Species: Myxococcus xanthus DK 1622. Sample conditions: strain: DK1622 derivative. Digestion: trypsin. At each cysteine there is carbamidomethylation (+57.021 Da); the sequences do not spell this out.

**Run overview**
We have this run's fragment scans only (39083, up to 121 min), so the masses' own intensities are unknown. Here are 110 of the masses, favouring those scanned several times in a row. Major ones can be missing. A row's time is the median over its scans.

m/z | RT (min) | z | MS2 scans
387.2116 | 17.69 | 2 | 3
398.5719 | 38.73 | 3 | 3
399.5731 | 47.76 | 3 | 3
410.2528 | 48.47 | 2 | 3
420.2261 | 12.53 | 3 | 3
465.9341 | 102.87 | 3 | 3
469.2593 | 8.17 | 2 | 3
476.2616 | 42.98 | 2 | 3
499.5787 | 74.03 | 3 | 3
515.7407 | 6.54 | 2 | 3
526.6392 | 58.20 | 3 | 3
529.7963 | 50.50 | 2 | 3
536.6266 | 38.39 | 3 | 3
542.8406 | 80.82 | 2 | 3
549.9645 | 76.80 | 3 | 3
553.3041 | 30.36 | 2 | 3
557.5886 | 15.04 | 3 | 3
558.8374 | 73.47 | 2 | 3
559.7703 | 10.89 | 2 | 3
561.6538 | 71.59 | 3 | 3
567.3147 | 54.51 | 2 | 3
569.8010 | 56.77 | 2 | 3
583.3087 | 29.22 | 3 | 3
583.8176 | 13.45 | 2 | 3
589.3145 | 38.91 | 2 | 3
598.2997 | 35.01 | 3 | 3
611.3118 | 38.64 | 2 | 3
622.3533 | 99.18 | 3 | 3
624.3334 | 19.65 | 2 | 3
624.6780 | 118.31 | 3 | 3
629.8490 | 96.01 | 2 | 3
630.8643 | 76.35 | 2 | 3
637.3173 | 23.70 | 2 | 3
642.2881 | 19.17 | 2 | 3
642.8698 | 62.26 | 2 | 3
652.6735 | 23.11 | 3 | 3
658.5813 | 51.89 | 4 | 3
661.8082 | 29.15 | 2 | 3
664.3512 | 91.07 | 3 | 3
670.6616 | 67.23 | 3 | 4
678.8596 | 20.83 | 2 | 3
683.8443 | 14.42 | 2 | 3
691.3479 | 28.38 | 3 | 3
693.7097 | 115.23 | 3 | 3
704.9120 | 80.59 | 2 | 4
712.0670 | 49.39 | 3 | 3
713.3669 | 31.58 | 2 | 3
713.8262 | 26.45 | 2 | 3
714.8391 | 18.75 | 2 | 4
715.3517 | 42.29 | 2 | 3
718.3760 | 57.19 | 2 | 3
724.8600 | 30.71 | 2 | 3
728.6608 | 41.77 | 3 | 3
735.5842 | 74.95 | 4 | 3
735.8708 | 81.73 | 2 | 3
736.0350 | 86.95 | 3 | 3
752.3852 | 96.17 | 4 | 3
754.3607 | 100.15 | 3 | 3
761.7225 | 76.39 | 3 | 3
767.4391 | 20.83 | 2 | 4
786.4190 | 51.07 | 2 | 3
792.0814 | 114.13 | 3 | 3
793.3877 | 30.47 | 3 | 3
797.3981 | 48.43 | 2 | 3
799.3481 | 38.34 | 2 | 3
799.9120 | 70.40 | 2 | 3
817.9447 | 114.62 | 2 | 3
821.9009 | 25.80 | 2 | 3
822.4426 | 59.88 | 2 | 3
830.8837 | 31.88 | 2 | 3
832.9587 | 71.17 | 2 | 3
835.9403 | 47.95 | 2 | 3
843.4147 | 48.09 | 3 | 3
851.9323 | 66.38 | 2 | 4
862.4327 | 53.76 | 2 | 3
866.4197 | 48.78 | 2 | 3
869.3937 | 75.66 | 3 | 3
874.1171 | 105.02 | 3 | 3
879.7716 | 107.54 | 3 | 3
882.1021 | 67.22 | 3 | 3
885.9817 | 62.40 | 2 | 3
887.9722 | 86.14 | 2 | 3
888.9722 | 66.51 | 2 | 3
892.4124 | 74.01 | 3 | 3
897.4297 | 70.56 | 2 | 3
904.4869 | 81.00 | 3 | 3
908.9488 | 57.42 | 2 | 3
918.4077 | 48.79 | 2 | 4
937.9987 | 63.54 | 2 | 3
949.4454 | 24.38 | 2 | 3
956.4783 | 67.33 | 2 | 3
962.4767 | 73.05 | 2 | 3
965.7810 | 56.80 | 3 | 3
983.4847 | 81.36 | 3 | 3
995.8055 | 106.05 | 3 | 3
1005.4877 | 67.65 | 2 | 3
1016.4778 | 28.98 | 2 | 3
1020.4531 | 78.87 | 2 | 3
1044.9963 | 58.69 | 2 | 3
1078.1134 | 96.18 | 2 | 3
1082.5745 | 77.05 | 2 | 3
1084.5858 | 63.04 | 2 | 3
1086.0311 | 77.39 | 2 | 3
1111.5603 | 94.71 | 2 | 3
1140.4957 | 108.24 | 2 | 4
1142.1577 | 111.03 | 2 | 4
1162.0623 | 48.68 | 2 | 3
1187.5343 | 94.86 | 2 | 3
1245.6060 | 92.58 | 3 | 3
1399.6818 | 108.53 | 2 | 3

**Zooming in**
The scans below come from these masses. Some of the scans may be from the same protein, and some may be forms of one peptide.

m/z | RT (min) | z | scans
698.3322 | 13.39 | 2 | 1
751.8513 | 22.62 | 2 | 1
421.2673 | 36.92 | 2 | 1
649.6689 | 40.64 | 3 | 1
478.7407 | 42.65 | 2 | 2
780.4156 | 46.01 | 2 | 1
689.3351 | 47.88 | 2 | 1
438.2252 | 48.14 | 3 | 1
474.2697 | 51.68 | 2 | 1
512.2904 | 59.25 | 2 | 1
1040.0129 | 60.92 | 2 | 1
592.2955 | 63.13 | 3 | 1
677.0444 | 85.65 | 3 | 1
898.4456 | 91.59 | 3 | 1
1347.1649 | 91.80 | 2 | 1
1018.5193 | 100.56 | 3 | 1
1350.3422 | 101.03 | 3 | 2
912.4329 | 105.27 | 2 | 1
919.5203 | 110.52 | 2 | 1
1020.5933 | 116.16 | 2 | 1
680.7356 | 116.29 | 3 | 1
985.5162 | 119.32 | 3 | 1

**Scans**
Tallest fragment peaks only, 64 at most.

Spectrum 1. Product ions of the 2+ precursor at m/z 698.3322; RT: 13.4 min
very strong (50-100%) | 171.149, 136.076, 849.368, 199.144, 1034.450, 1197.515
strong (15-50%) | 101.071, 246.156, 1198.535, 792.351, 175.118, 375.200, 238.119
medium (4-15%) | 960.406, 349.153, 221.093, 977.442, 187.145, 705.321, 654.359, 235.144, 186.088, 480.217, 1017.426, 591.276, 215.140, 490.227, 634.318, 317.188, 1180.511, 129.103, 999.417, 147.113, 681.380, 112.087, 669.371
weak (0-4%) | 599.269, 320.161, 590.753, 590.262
Top candidate: VVYGQGSNTDEAR (confident)
Protein: ClpA/B family protein (MXAN_1484, Q1DC82)
Fragment assignments:
101.071,Q immonium
112.087,R-NH3 immonium
136.076,Y immonium
171.149,a2
175.118,y1
186.088,internal-GQ
199.144,b2
221.093,internal-YG
246.156,y2
320.161,internal-VYG
349.153,internal-YGQ
375.200,y3
480.217,y9-H2O²⁺
490.227,y4
590.262,y11-H2O²⁺
590.753,y11-NH3²⁺
591.276,y5
599.269,y11²⁺
705.321,y6
792.351,y7
849.368,y8
960.406,y9-NH3
977.442,y9
1017.426,y10-NH3
1034.450,y10
1197.515,y11

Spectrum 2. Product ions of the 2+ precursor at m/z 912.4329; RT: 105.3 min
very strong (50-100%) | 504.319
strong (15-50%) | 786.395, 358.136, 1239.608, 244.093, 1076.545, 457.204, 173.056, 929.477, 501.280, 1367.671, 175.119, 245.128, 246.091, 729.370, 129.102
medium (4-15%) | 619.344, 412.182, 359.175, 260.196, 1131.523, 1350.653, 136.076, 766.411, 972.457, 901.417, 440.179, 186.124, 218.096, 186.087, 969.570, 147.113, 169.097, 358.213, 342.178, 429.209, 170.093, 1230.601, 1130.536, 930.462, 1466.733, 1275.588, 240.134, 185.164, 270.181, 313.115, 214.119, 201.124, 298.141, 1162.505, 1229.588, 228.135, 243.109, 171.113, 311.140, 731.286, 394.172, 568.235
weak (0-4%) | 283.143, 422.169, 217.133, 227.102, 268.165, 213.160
Top candidate: DGANVQYFYFDPFLK (confident)
Protein: Uncharacterized protein (MXAN_6451, Q1CYE8)
Fragment assignments:
129.102,y1-H2O
136.076,Y immonium
147.113,y1
173.056,b2
186.087,internal-AN
186.124,internal-NV-CO
214.119,internal-NV
217.133,internal-PF-CO
228.135,internal-VQ
243.109,internal-GAN
244.093,b3
245.128,internal-PF
260.196,y2
283.143,internal-YF-CO
311.140,internal-YF
342.178,internal-NVQ
358.136,b4
358.213,internal-PFL
429.209,a5
440.179,b5-NH3
457.204,b5
504.319,y4
568.235,b6-NH3
619.344,y5
766.411,y6
929.477,y7
1076.545,y8
1239.608,y9
1350.653,y10-NH3
1367.671,y10
1466.733,y11

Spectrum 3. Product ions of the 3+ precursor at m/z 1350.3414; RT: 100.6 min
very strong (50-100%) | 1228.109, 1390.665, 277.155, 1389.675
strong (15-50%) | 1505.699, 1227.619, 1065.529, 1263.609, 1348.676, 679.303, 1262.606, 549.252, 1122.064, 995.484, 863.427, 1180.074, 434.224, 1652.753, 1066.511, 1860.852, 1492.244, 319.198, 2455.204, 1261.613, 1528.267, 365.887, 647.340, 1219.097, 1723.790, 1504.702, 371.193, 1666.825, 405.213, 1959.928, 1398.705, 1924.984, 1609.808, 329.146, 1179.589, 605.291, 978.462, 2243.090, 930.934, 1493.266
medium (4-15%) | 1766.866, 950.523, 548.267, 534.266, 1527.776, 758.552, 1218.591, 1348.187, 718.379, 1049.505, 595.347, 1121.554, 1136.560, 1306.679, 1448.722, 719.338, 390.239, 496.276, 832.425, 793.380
Top candidate: IYIQEANYASTVGLAPNGIIVHAFN[+0.9840]GAPVSDAIMNDATK picked at isotope +2 (fairly confident)
Protein: Uncharacterized protein (MXAN_6451, Q1CYE8)
Fragment assignments:
277.155,b2
319.198,y3
329.146,internal-QEA
371.193,internal-IQE
390.239,b3
405.213,internal-YIQ
434.224,y4
548.267,y5
647.340,b5
679.303,y6
718.379,b6
832.425,b7
863.427,y8
978.462,y9
995.484,b8
1049.505,b9-NH3
1066.511,b9
1121.554,y22²⁺
1122.064,y22²⁺+i
1218.591,y24-NH3²⁺
1219.097,y24-NH3²⁺+i
1261.613,y12
1262.606,y25²⁺
1389.675,y14
1504.702,y15
1505.699,y15+i

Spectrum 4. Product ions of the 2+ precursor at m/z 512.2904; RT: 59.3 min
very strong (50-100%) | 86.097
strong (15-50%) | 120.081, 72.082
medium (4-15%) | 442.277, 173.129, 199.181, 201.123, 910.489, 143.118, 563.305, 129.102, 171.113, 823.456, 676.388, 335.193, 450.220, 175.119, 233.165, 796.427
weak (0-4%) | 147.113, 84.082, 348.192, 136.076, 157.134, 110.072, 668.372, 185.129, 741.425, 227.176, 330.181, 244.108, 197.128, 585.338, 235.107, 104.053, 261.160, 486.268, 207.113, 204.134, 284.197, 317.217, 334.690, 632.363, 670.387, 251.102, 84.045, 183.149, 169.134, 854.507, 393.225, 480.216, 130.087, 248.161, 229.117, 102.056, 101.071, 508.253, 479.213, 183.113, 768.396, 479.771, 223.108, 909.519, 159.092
Top candidate: ISFLIDSTK (confident)
Protein: Uncharacterized protein (MXAN_6451, Q1CYE8)
Fragment assignments:
84.082,K-NH3 immonium
86.097,L/I immonium
120.081,F immonium
129.102,y1-H2O
130.087,y1-NH3
147.113,y1
173.129,a2
183.113,b2-H2O
199.181,internal-LI-CO
201.123,b2
207.113,internal-SF-CO
227.176,internal-LI
229.117,internal-ID
233.165,internal-FL-CO
235.107,internal-SF
248.161,y2
261.160,internal-FL
330.181,b3-H2O
335.193,y3
348.192,b3
450.220,y4
563.305,y5
676.388,y6
823.456,y7
910.489,y8

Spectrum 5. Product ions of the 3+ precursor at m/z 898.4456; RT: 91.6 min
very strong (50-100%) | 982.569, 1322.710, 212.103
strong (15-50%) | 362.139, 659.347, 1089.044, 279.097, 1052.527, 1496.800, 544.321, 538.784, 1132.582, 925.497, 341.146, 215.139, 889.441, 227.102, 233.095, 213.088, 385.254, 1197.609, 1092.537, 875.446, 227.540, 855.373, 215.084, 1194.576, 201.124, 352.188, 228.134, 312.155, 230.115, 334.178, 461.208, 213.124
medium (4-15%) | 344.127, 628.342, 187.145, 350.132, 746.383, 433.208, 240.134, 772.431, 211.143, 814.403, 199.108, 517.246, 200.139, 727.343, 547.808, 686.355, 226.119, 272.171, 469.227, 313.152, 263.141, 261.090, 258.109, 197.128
Top candidate: WTQTPPSWSNWPNEPLIDQQLR (fairly confident)
Protein: Uncharacterized protein (MXAN_6451, Q1CYE8)
Fragment assignments:
341.146,internal-PNE
517.246,b4
544.321,y4
659.347,y5
746.383,y12-NH3²⁺
772.431,y6
982.569,y8
1089.044,y18²⁺
1322.710,y11

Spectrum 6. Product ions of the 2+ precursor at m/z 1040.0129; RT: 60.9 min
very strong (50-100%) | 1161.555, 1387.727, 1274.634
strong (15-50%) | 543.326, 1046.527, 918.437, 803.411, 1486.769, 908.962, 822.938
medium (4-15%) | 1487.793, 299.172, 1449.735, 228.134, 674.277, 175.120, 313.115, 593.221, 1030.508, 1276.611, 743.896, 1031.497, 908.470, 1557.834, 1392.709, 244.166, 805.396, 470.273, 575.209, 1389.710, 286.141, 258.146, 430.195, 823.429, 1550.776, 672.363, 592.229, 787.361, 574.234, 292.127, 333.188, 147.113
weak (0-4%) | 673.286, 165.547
Top candidate: no reliable match

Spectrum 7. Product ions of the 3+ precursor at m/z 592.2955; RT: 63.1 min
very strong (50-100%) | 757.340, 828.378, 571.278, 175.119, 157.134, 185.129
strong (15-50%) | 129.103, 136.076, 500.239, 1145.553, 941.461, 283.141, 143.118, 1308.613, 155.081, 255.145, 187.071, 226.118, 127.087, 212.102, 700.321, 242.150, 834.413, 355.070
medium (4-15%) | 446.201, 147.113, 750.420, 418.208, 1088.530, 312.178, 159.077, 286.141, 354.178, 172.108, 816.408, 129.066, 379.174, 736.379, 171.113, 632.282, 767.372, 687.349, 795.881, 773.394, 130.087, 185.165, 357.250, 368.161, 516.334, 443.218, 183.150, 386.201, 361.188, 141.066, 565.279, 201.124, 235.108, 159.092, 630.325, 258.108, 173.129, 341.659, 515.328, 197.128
Top candidate: IAGPGAYGFLAGEAGMHR (confident)
Protein: ClpA/B family protein (MXAN_1484, Q1DC82)
Fragment assignments:
127.087,internal-GP-CO
129.066,internal-AG
136.076,Y immonium
155.081,internal-GP
157.134,a2
159.077,internal-GE-CO
175.119,y1
185.129,b2
187.071,internal-GE
212.102,internal-GPG
226.118,internal-AGP
235.108,internal-AY
242.150,b3
258.108,internal-AGE
283.141,internal-AGPG
286.141,y5²⁺
312.178,y2
341.659,y6-H2O²⁺
368.161,internal-YGF
379.174,y7²⁺
443.218,y3
446.201,internal-PGAYG
500.239,y4
571.278,y5
630.325,b7
687.349,b8
700.321,y6
757.340,y7
767.372,y15²⁺
795.881,y16²⁺
816.408,b9-H2O
828.378,y8
834.413,b9
941.461,y9
1088.530,y10
1145.553,y11
1308.613,y12

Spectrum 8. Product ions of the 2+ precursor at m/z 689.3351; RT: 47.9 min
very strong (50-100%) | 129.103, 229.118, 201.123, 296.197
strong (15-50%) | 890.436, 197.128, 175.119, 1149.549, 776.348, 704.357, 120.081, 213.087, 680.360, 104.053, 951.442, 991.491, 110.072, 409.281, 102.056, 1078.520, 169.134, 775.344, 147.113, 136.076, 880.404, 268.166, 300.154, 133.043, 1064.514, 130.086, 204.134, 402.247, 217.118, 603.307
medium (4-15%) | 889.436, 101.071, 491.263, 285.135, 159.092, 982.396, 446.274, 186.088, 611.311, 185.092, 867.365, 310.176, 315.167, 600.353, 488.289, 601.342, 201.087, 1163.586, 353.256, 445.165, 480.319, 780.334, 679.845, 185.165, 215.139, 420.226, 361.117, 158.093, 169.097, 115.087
Top candidate: VEASTWTDEALR (confident)
Protein: Nonribosomal peptide synthetase (MXAN_4002, Q1D591)
Fragment assignments:
102.056,E immonium
158.093,y1-NH3
159.092,W immonium
175.119,y1
201.123,a2
229.118,b2
300.154,b3
488.289,y4
603.307,y5
704.357,y6
890.436,y7
991.491,y8
1078.520,y9
1149.549,y10

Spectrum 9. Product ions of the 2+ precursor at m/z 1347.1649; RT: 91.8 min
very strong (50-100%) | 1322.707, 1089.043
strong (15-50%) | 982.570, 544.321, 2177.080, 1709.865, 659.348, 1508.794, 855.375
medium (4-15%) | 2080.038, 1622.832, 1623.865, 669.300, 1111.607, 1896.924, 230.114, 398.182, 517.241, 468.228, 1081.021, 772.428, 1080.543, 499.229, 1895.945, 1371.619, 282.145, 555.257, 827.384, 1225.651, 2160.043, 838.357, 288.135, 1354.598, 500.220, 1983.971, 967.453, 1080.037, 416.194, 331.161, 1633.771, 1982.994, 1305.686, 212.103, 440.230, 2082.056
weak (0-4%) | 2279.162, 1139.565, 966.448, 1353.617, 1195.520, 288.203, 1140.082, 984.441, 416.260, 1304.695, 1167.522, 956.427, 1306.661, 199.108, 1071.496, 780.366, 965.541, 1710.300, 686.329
Same neutral mass as scan 5, at another charge and at about the same time. Recurring here: scan 5's b4, y4, y5, y6, y8, y11 and y18²⁺.
Top candidate: WTQTPPSWSNWPNEPLIDQQLR (confident)
Protein: Uncharacterized protein (MXAN_6451, Q1CYE8)
Fragment assignments:
199.108,internal-TP
212.103,internal-PN
230.114,internal-TQ
282.145,internal-PPS
288.135,b2
288.203,y2
331.161,internal-TQT
398.182,b3-H2O
416.194,b3
416.260,y3
468.228,internal-PPSW
499.229,b4-H2O
500.220,b4-NH3
517.241,b4
544.321,y4
555.257,internal-PPSWS
659.348,y5
669.300,internal-PPSWSN
772.428,y6
780.366,b7-H2O
965.541,y8-NH3
966.448,b8-H2O
982.570,y8
1071.496,b9
1080.037,y18-H2O²⁺
1080.543,y18-H2O²⁺+i
1089.043,y18²⁺
1111.607,y9
1139.565,y19²⁺
1167.522,b10-H2O
1225.651,y10
1304.695,y11-H2O
1305.686,y11-NH3
1322.707,y11
1354.598,b11-NH3
1371.619,b11
1508.794,y12
1622.832,y13
1709.865,y14
1895.945,y15
2080.038,y17
2160.043,y18-NH3
2177.080,y18

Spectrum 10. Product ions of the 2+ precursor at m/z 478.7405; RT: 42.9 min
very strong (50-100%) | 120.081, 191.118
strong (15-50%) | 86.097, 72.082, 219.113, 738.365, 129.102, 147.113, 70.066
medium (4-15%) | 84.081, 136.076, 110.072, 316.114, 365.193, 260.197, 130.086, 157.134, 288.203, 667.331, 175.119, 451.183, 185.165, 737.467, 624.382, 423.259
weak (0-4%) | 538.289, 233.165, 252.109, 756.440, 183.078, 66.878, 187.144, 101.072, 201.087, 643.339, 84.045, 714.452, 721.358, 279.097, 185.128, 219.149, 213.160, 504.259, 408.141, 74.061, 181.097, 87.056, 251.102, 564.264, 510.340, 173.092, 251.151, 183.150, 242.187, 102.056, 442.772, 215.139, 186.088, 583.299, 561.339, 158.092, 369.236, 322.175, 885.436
Top candidate: AFAEDYLK (confident)
Protein: PilZ domain-containing protein (MXAN_2649, Q1D905)
Fragment assignments:
84.045,E-H2O immonium
84.081,K-NH3 immonium
86.097,L/I immonium
102.056,E immonium
120.081,F immonium
129.102,y1-H2O
130.086,y1-NH3
136.076,Y immonium
147.113,y1
173.092,internal-AE-CO
183.078,internal-AE-H2O
191.118,a2
201.087,internal-AE
219.113,b2
242.187,y2-H2O
251.102,internal-DY-CO
260.197,y2
279.097,internal-DY
316.114,internal-AED
408.141,internal-EDY
423.259,y3
538.289,y4
667.331,y5
738.365,y6
885.436,y7

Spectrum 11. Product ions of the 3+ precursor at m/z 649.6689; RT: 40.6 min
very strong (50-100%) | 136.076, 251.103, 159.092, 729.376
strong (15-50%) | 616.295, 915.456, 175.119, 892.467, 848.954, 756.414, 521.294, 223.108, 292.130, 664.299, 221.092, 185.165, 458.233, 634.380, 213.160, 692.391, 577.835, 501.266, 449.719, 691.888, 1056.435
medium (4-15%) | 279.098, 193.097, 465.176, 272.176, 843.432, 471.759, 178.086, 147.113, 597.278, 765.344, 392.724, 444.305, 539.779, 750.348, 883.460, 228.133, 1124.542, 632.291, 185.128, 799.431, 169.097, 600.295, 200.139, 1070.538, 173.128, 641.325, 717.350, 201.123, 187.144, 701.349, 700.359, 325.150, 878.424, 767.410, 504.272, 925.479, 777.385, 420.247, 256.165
Top candidate: YSGQEDLIVGTPTTGRPR (confident)
Protein: Nonribosomal peptide synthetase (MXAN_4002, Q1D591)
Fragment assignments:
136.076,Y immonium
175.119,y1
185.165,internal-IV-CO
213.160,internal-IV
223.108,a2
251.103,b2
272.176,y2
392.724,y7²⁺
471.759,y9²⁺
521.294,y10²⁺
577.835,y11²⁺
634.380,y12²⁺
691.888,y13²⁺
692.391,y13²⁺+i
756.414,y14²⁺
767.410,y7-NH3
848.954,y16²⁺
878.424,b17-NH3²⁺
883.460,y17-H2O²⁺
892.467,y17²⁺
925.479,y9-NH3

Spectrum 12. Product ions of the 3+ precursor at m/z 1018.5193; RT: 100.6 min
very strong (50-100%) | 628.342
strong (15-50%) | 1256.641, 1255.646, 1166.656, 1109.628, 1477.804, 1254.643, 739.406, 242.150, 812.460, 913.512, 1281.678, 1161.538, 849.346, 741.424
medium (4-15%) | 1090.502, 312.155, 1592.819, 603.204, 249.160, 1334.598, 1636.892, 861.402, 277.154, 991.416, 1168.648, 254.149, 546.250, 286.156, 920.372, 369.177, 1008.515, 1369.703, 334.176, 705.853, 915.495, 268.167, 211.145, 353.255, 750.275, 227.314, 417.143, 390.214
Top candidate: none found

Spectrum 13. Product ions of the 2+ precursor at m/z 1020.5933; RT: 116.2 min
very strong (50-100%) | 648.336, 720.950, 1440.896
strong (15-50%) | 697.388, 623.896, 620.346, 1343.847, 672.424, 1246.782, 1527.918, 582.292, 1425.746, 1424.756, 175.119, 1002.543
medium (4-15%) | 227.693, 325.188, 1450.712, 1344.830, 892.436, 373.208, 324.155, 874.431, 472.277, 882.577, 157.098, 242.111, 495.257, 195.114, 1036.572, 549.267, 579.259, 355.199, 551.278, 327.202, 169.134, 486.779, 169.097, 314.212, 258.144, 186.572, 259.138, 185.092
Top candidate: GTPSGLSPPPPVAPILLSLAR (fairly confident)
Protein: Nonribosomal peptide synthetase (MXAN_4002, Q1D591)
Fragment assignments:
157.098,internal-PS-CO
169.097,internal-AP
175.119,y1
185.092,internal-PS
195.114,internal-PP
242.111,internal-PSG
258.144,internal-SGL
355.199,internal-PSGL
495.257,b6-H2O
582.292,b7-H2O
623.896,y12²⁺
672.424,y13²⁺
720.950,y14²⁺
882.577,y8
1246.782,y12
1343.847,y13
1440.896,y14
1527.918,y15

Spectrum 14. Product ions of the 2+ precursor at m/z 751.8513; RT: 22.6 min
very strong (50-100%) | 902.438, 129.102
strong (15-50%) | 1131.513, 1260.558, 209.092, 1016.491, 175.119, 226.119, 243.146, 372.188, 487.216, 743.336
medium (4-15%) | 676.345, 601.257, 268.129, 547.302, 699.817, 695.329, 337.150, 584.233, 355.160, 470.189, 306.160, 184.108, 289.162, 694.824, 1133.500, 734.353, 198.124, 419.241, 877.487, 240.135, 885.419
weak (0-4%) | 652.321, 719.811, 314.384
Top candidate: NKEDNPEEGALMR (confident)
Protein: Uncharacterized membrane protein STKORF319 (P96554)
Fragment assignments:
175.119,y1
226.119,b2-NH3
243.146,b2
306.160,y2
355.160,b3-NH3
372.188,b3
419.241,y3
470.189,b4-NH3
487.216,b4
547.302,y5
584.233,b5-NH3
601.257,b5
676.345,y6
694.824,y12²⁺
743.336,p-NH3²⁺
885.419,y8-NH3
902.438,y8
1016.491,y9
1131.513,y10
1260.558,y11

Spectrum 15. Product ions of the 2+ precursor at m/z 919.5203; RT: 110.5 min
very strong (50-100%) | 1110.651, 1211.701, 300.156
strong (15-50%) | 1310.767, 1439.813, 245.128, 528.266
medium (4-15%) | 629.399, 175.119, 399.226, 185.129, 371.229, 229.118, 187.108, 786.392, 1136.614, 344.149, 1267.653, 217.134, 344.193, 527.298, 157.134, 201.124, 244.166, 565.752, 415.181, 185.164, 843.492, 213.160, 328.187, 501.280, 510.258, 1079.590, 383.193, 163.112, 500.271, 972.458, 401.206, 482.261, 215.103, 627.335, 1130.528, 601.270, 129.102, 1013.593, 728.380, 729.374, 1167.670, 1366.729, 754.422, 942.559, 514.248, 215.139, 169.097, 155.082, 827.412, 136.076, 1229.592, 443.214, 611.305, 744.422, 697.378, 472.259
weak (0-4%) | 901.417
Top candidate: ALDVEVTPAVVDLLVER (confident)
Protein: ClpA/B family protein (MXAN_1484, Q1DC82)
Fragment assignments:
157.134,a2
169.097,internal-PA
175.119,y1
185.129,b2
185.164,internal-LV-CO
187.108,internal-DV-CO
201.124,internal-VT
213.160,internal-LV
215.103,internal-DV
229.118,internal-LD
300.156,b3
328.187,internal-LDV
371.229,a4
399.226,b4
443.214,internal-DVEV
482.261,internal-PAVVD
500.271,a5
510.258,b5-H2O
528.266,b5
627.335,b6
629.399,y5
728.380,b7
744.422,y6
843.492,y7
942.559,y8
1013.593,y9
1110.651,y10
1211.701,y11
1310.767,y12
1439.813,y13

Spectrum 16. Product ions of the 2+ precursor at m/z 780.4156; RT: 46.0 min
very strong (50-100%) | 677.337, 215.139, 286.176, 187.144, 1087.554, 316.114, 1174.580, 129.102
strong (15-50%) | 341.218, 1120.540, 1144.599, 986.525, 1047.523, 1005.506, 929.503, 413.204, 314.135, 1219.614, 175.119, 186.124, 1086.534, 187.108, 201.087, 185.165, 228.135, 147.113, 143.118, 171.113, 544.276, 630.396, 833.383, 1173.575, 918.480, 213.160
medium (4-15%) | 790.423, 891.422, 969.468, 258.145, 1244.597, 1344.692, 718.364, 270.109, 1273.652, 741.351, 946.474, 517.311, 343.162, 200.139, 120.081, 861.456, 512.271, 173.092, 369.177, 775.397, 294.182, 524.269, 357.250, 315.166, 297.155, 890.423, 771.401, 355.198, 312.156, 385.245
Top candidate: IVQVDSGAIPAGGYGR (confident)
Protein: DUF2381 family protein (MXAN_1232, Q1DCY2)
Fragment assignments:
175.119,y1
185.165,a2
213.160,b2
341.218,b3
343.162,internal-QVD
677.337,y7
771.401,p-H2O²⁺
790.423,y8
861.456,y9
918.480,y10
1005.506,y11
1120.540,y12
1219.614,y13
Further peaks fit a co-eluting peptide: TLAVSPVDSQLDANK [z=2] - y1 147.113, b2 215.139, b3 286.176, b4 385.245, y7 775.397, y8 890.423, y11 1173.575

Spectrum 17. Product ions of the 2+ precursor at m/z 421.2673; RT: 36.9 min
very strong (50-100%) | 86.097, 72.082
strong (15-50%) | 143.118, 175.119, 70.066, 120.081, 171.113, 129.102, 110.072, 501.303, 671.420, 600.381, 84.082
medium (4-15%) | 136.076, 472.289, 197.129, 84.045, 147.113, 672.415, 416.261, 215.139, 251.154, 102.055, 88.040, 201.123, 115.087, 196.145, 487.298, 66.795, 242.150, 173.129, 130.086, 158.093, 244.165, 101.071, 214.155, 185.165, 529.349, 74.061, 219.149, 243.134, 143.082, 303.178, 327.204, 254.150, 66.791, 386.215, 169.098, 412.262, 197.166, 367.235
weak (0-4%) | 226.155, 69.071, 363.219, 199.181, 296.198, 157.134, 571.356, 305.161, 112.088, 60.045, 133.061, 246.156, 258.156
Top candidate: AVAALLQR (confident)
Protein: Nonribosomal peptide synthetase (MXAN_4002, Q1D591)
Fragment assignments:
72.082,V immonium
84.045,Q-NH3 immonium
86.097,L/I immonium
101.071,Q immonium
112.088,R-NH3 immonium
115.087,internal-AA-CO
143.082,internal-AA
143.118,a2
158.093,y1-NH3
171.113,b2
175.119,y1
214.155,a3
242.150,b3
303.178,y2
412.262,p-H2O²⁺
416.261,y3
529.349,y4
600.381,y5
671.420,y6

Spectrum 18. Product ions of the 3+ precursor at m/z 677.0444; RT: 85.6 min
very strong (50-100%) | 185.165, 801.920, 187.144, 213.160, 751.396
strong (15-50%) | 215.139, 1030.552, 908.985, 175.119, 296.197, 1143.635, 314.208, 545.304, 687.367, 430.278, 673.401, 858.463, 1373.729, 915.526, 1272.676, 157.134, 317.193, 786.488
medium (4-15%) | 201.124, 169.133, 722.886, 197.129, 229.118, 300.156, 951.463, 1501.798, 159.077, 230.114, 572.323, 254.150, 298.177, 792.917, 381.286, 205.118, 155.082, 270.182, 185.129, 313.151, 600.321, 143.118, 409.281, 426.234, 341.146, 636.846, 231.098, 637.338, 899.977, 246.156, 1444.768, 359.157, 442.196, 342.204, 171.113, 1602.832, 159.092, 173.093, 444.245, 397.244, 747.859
Top candidate: VLTLTGATELDELKDIAAR (leaning) / VLTLTGATEIDELKDIAAR (doubtful)
Leucine and isoleucine cannot be told apart here.
Protein: ClpA/B family protein (MXAN_1484, Q1DC82)
Fragment assignments, assuming the first:
155.082,internal-AT-H2O
157.134,internal-IA-CO
159.077,internal-TG
173.093,internal-AT
175.119,y1
185.129,internal-IA
185.165,a2
187.144,internal-LT-CO
197.129,internal-LT-H2O
201.124,internal-LD-CO
213.160,b2
215.139,internal-LT
229.118,internal-LD
230.114,internal-TGA
231.098,internal-TE
246.156,y2
296.197,b3-H2O
300.156,internal-DIA
314.208,b3
317.193,y3
359.157,internal-GATE
409.281,b4-H2O
430.278,y4
545.304,y5
572.323,y10²⁺
636.846,y11²⁺
673.401,y6
687.367,y12²⁺
722.886,y13²⁺
751.396,y14²⁺
786.488,y7
792.917,y15-H2O²⁺
801.920,y15²⁺
858.463,y16²⁺
899.977,y17-H2O²⁺
908.985,y17²⁺
915.526,y8
1030.552,y9
1143.635,y10
1272.676,y11
1373.729,y12
1444.768,y13
1501.798,y14
1602.832,y15

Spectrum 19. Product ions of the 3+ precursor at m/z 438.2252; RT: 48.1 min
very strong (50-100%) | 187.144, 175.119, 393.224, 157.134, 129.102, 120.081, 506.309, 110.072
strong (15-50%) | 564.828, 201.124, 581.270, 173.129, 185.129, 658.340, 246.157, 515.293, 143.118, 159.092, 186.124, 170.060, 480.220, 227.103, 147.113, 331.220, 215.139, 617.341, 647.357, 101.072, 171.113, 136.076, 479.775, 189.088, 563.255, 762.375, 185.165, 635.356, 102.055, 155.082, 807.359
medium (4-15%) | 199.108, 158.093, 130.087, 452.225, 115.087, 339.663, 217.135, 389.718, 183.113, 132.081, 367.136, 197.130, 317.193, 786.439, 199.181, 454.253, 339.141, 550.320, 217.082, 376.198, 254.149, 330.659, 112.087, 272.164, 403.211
Top candidate: GGDHLTPEIFAR (confident)
Protein: Serine/threonine protein kinase (MXAN_6183, Q1CZ59)
Fragment assignments:
102.055,E immonium
110.072,H immonium
112.087,R-NH3 immonium
120.081,F immonium
158.093,y1-NH3
175.119,y1
246.157,y2
330.659,b7-H2O²⁺
339.141,a4
339.663,b7²⁺
367.136,b4
376.198,y3-NH3
393.224,y3
452.225,a5
480.220,b5
506.309,y4
563.255,b6-H2O
581.270,b6
617.341,y5-H2O
635.356,y5
807.359,b8

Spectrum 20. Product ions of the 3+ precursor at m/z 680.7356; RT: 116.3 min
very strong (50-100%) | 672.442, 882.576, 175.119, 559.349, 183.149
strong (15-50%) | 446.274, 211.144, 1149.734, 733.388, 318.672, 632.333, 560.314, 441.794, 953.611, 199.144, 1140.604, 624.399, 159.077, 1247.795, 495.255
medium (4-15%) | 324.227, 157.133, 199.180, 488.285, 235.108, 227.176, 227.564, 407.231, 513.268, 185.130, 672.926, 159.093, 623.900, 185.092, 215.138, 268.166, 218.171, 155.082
The same neutral mass as scan 13, at another charge and at about the same time. Shared peaks include scan 13's y1, y8 and y12²⁺.
Top candidate: GTPSGLSPPPPVAPILLSLAR (confident)
Protein: Nonribosomal peptide synthetase (MXAN_4002, Q1D591)
Fragment assignments:
157.133,internal-LA-CO
159.077,b2
175.119,y1
183.149,internal-PI-CO
185.092,internal-PS
185.130,internal-LA
199.180,internal-IL-CO
211.144,internal-PI
227.176,internal-IL
268.166,internal-PVA
324.227,internal-PIL
441.794,y8²⁺
446.274,y4
488.285,internal-PPPPV
495.255,b6-H2O
513.268,b6
623.900,y12²⁺
624.399,y12²⁺+i
672.442,y6
882.576,y8
953.611,y9
1140.604,b13-H2O
1149.734,y11

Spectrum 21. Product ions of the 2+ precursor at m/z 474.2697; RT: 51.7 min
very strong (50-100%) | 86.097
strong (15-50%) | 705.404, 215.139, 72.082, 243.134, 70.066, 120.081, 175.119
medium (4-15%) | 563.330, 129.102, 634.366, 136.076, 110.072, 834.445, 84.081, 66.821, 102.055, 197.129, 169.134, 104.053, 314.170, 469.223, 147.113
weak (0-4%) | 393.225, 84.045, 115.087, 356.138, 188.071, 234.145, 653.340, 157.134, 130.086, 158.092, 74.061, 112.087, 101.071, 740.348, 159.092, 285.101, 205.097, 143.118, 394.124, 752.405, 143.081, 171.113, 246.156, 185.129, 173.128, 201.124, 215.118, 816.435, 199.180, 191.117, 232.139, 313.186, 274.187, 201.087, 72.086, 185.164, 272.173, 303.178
Top candidate: LEAAGLFAR (confident)
Protein: ClpA/B family protein (MXAN_1484, Q1DC82)
Fragment assignments:
84.045,E-H2O immonium
86.097,L/I immonium
102.055,E immonium
112.087,R-NH3 immonium
115.087,internal-AA-CO
120.081,F immonium
143.081,internal-AA
143.118,internal-GL-CO
158.092,y1-NH3
171.113,internal-GL
175.119,y1
201.087,internal-EA
215.139,a2
243.134,b2
246.156,y2
313.186,internal-AAGL
314.170,b3
393.225,y3
563.330,y5
634.366,y6
705.404,y7
816.435,y8-H2O
834.445,y8

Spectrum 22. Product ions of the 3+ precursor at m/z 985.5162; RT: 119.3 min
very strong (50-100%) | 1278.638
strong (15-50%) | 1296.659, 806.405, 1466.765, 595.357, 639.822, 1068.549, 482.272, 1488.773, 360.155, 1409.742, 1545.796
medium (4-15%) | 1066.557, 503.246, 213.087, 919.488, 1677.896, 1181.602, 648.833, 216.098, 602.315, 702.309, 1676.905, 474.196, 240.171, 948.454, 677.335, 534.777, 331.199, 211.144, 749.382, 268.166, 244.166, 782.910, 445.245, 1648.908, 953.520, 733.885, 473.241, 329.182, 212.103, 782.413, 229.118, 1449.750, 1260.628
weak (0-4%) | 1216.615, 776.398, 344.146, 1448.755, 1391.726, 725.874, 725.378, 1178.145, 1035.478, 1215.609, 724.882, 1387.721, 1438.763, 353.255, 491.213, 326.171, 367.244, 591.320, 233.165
Top candidate: RPIDIPNFDLDLGPIPDFIGFVGDSPK (confident)
Protein: Uncharacterized protein (MXAN_6451, Q1CYE8)
Fragment assignments:
211.144,internal-PI
212.103,internal-PN
213.087,internal-PD
229.118,internal-ID
244.166,y2
268.166,internal-LGP
326.171,internal-PID
331.199,y3
344.146,internal-DLD
360.155,internal-PDF
367.244,b3
473.241,internal-IPDF
474.196,internal-PNFD
482.272,b4
491.213,internal-FDLD
503.246,y5
534.777,b9²⁺
591.320,b10²⁺
595.357,b5
602.315,y6
639.822,y12²⁺
648.833,b11²⁺
677.335,internal-PDFIGF
702.309,internal-PNFDLD
724.882,b13-H2O²⁺
725.378,b13-NH3²⁺
725.874,b13-NH3²⁺+i
733.885,b13²⁺
749.382,y7
782.413,b14²⁺
782.910,b14²⁺+i
806.405,y8
919.488,y9
953.520,b8
1066.557,y10
1068.549,b9
1260.628,y12-H2O
1278.638,y12
1296.659,b11
1391.726,y13
1409.742,b12
1438.763,a13
1448.755,b13-H2O
1449.750,b13-NH3
1466.765,b13
1488.773,y14
1545.796,y15
1648.908,a15
1676.905,b15
1677.896,b15+i

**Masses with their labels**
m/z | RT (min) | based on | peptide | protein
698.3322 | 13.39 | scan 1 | VVYGQGSNTDEAR | ClpA/B family protein (Q1DC82)
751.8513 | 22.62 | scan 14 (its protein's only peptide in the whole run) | NKEDNPEEGALMR | Uncharacterized membrane protein STKORF319 (P96554) (rests on one peptide)
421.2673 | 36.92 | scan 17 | AVAALLQR | Nonribosomal peptide synthetase (Q1D591)
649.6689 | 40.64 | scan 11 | YSGQEDLIVGTPTTGRPR | Nonribosomal peptide synthetase (Q1D591)
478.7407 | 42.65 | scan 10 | AFAEDYLK | PilZ domain-containing protein (Q1D905)
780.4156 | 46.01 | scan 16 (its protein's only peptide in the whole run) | IVQVDSGAIPAGGYGR | DUF2381 family protein (Q1DCY2) (rests on one peptide)
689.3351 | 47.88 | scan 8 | VEASTWTDEALR | Nonribosomal peptide synthetase (Q1D591)
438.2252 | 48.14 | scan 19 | GGDHLTPEIFAR | Serine/threonine protein kinase (Q1CZ59)
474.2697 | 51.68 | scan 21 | LEAAGLFAR | ClpA/B family protein (Q1DC82)
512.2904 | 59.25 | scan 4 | ISFLIDSTK | Uncharacterized protein (Q1CYE8)
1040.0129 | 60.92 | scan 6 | unknown | -
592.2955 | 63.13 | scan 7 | IAGPGAYGFLAGEAGMHR | ClpA/B family protein (Q1DC82)
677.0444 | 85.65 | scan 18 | VLTLTGATELDELKDIAAR (I or L uncertain) | ClpA/B family protein (Q1DC82)
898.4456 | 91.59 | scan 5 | WTQTPPSWSNWPNEPLIDQQLR | Uncharacterized protein (Q1CYE8)
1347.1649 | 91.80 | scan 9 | WTQTPPSWSNWPNEPLIDQQLR | Uncharacterized protein (Q1CYE8)
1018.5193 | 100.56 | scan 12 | unknown | -
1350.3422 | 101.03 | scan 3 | IYIQEANYASTVGLAPNGIIVHAFN[+0.9840]GAPVSDAIMNDATK picked at isotope +2 | Uncharacterized protein (Q1CYE8)
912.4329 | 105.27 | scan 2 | DGANVQYFYFDPFLK | Uncharacterized protein (Q1CYE8)
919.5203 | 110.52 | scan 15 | ALDVEVTPAVVDLLVER | ClpA/B family protein (Q1DC82)
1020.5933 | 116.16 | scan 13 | GTPSGLSPPPPVAPILLSLAR | Nonribosomal peptide synthetase (Q1D591)
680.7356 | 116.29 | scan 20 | GTPSGLSPPPPVAPILLSLAR | Nonribosomal peptide synthetase (Q1D591)
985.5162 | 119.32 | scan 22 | RPIDIPNFDLDLGPIPDFIGFVGDSPK | Uncharacterized protein (Q1CYE8)

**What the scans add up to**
- Scans 1, 7, 15, 18 and 21: 5 peptides of ClpA/B family protein (MXAN_1484, Q1DC82). These scans cover residues 539-555, 705-713, 808-825 and 885-916 of its 966 residues.
- Scans 2, 3, 4, 5, 9 and 22: 5 peptides of Uncharacterized protein (MXAN_6451, Q1CYE8). These scans cover residues 59-67, 113-200 and 234-248 of its 253 residues.
- Scans 8, 11, 13, 17 and 20: 4 peptides of Nonribosomal peptide synthetase (MXAN_4002, Q1D591). These scans cover residues 60-67, 777-788, 852-872 and 954-971 of its 1777 residues.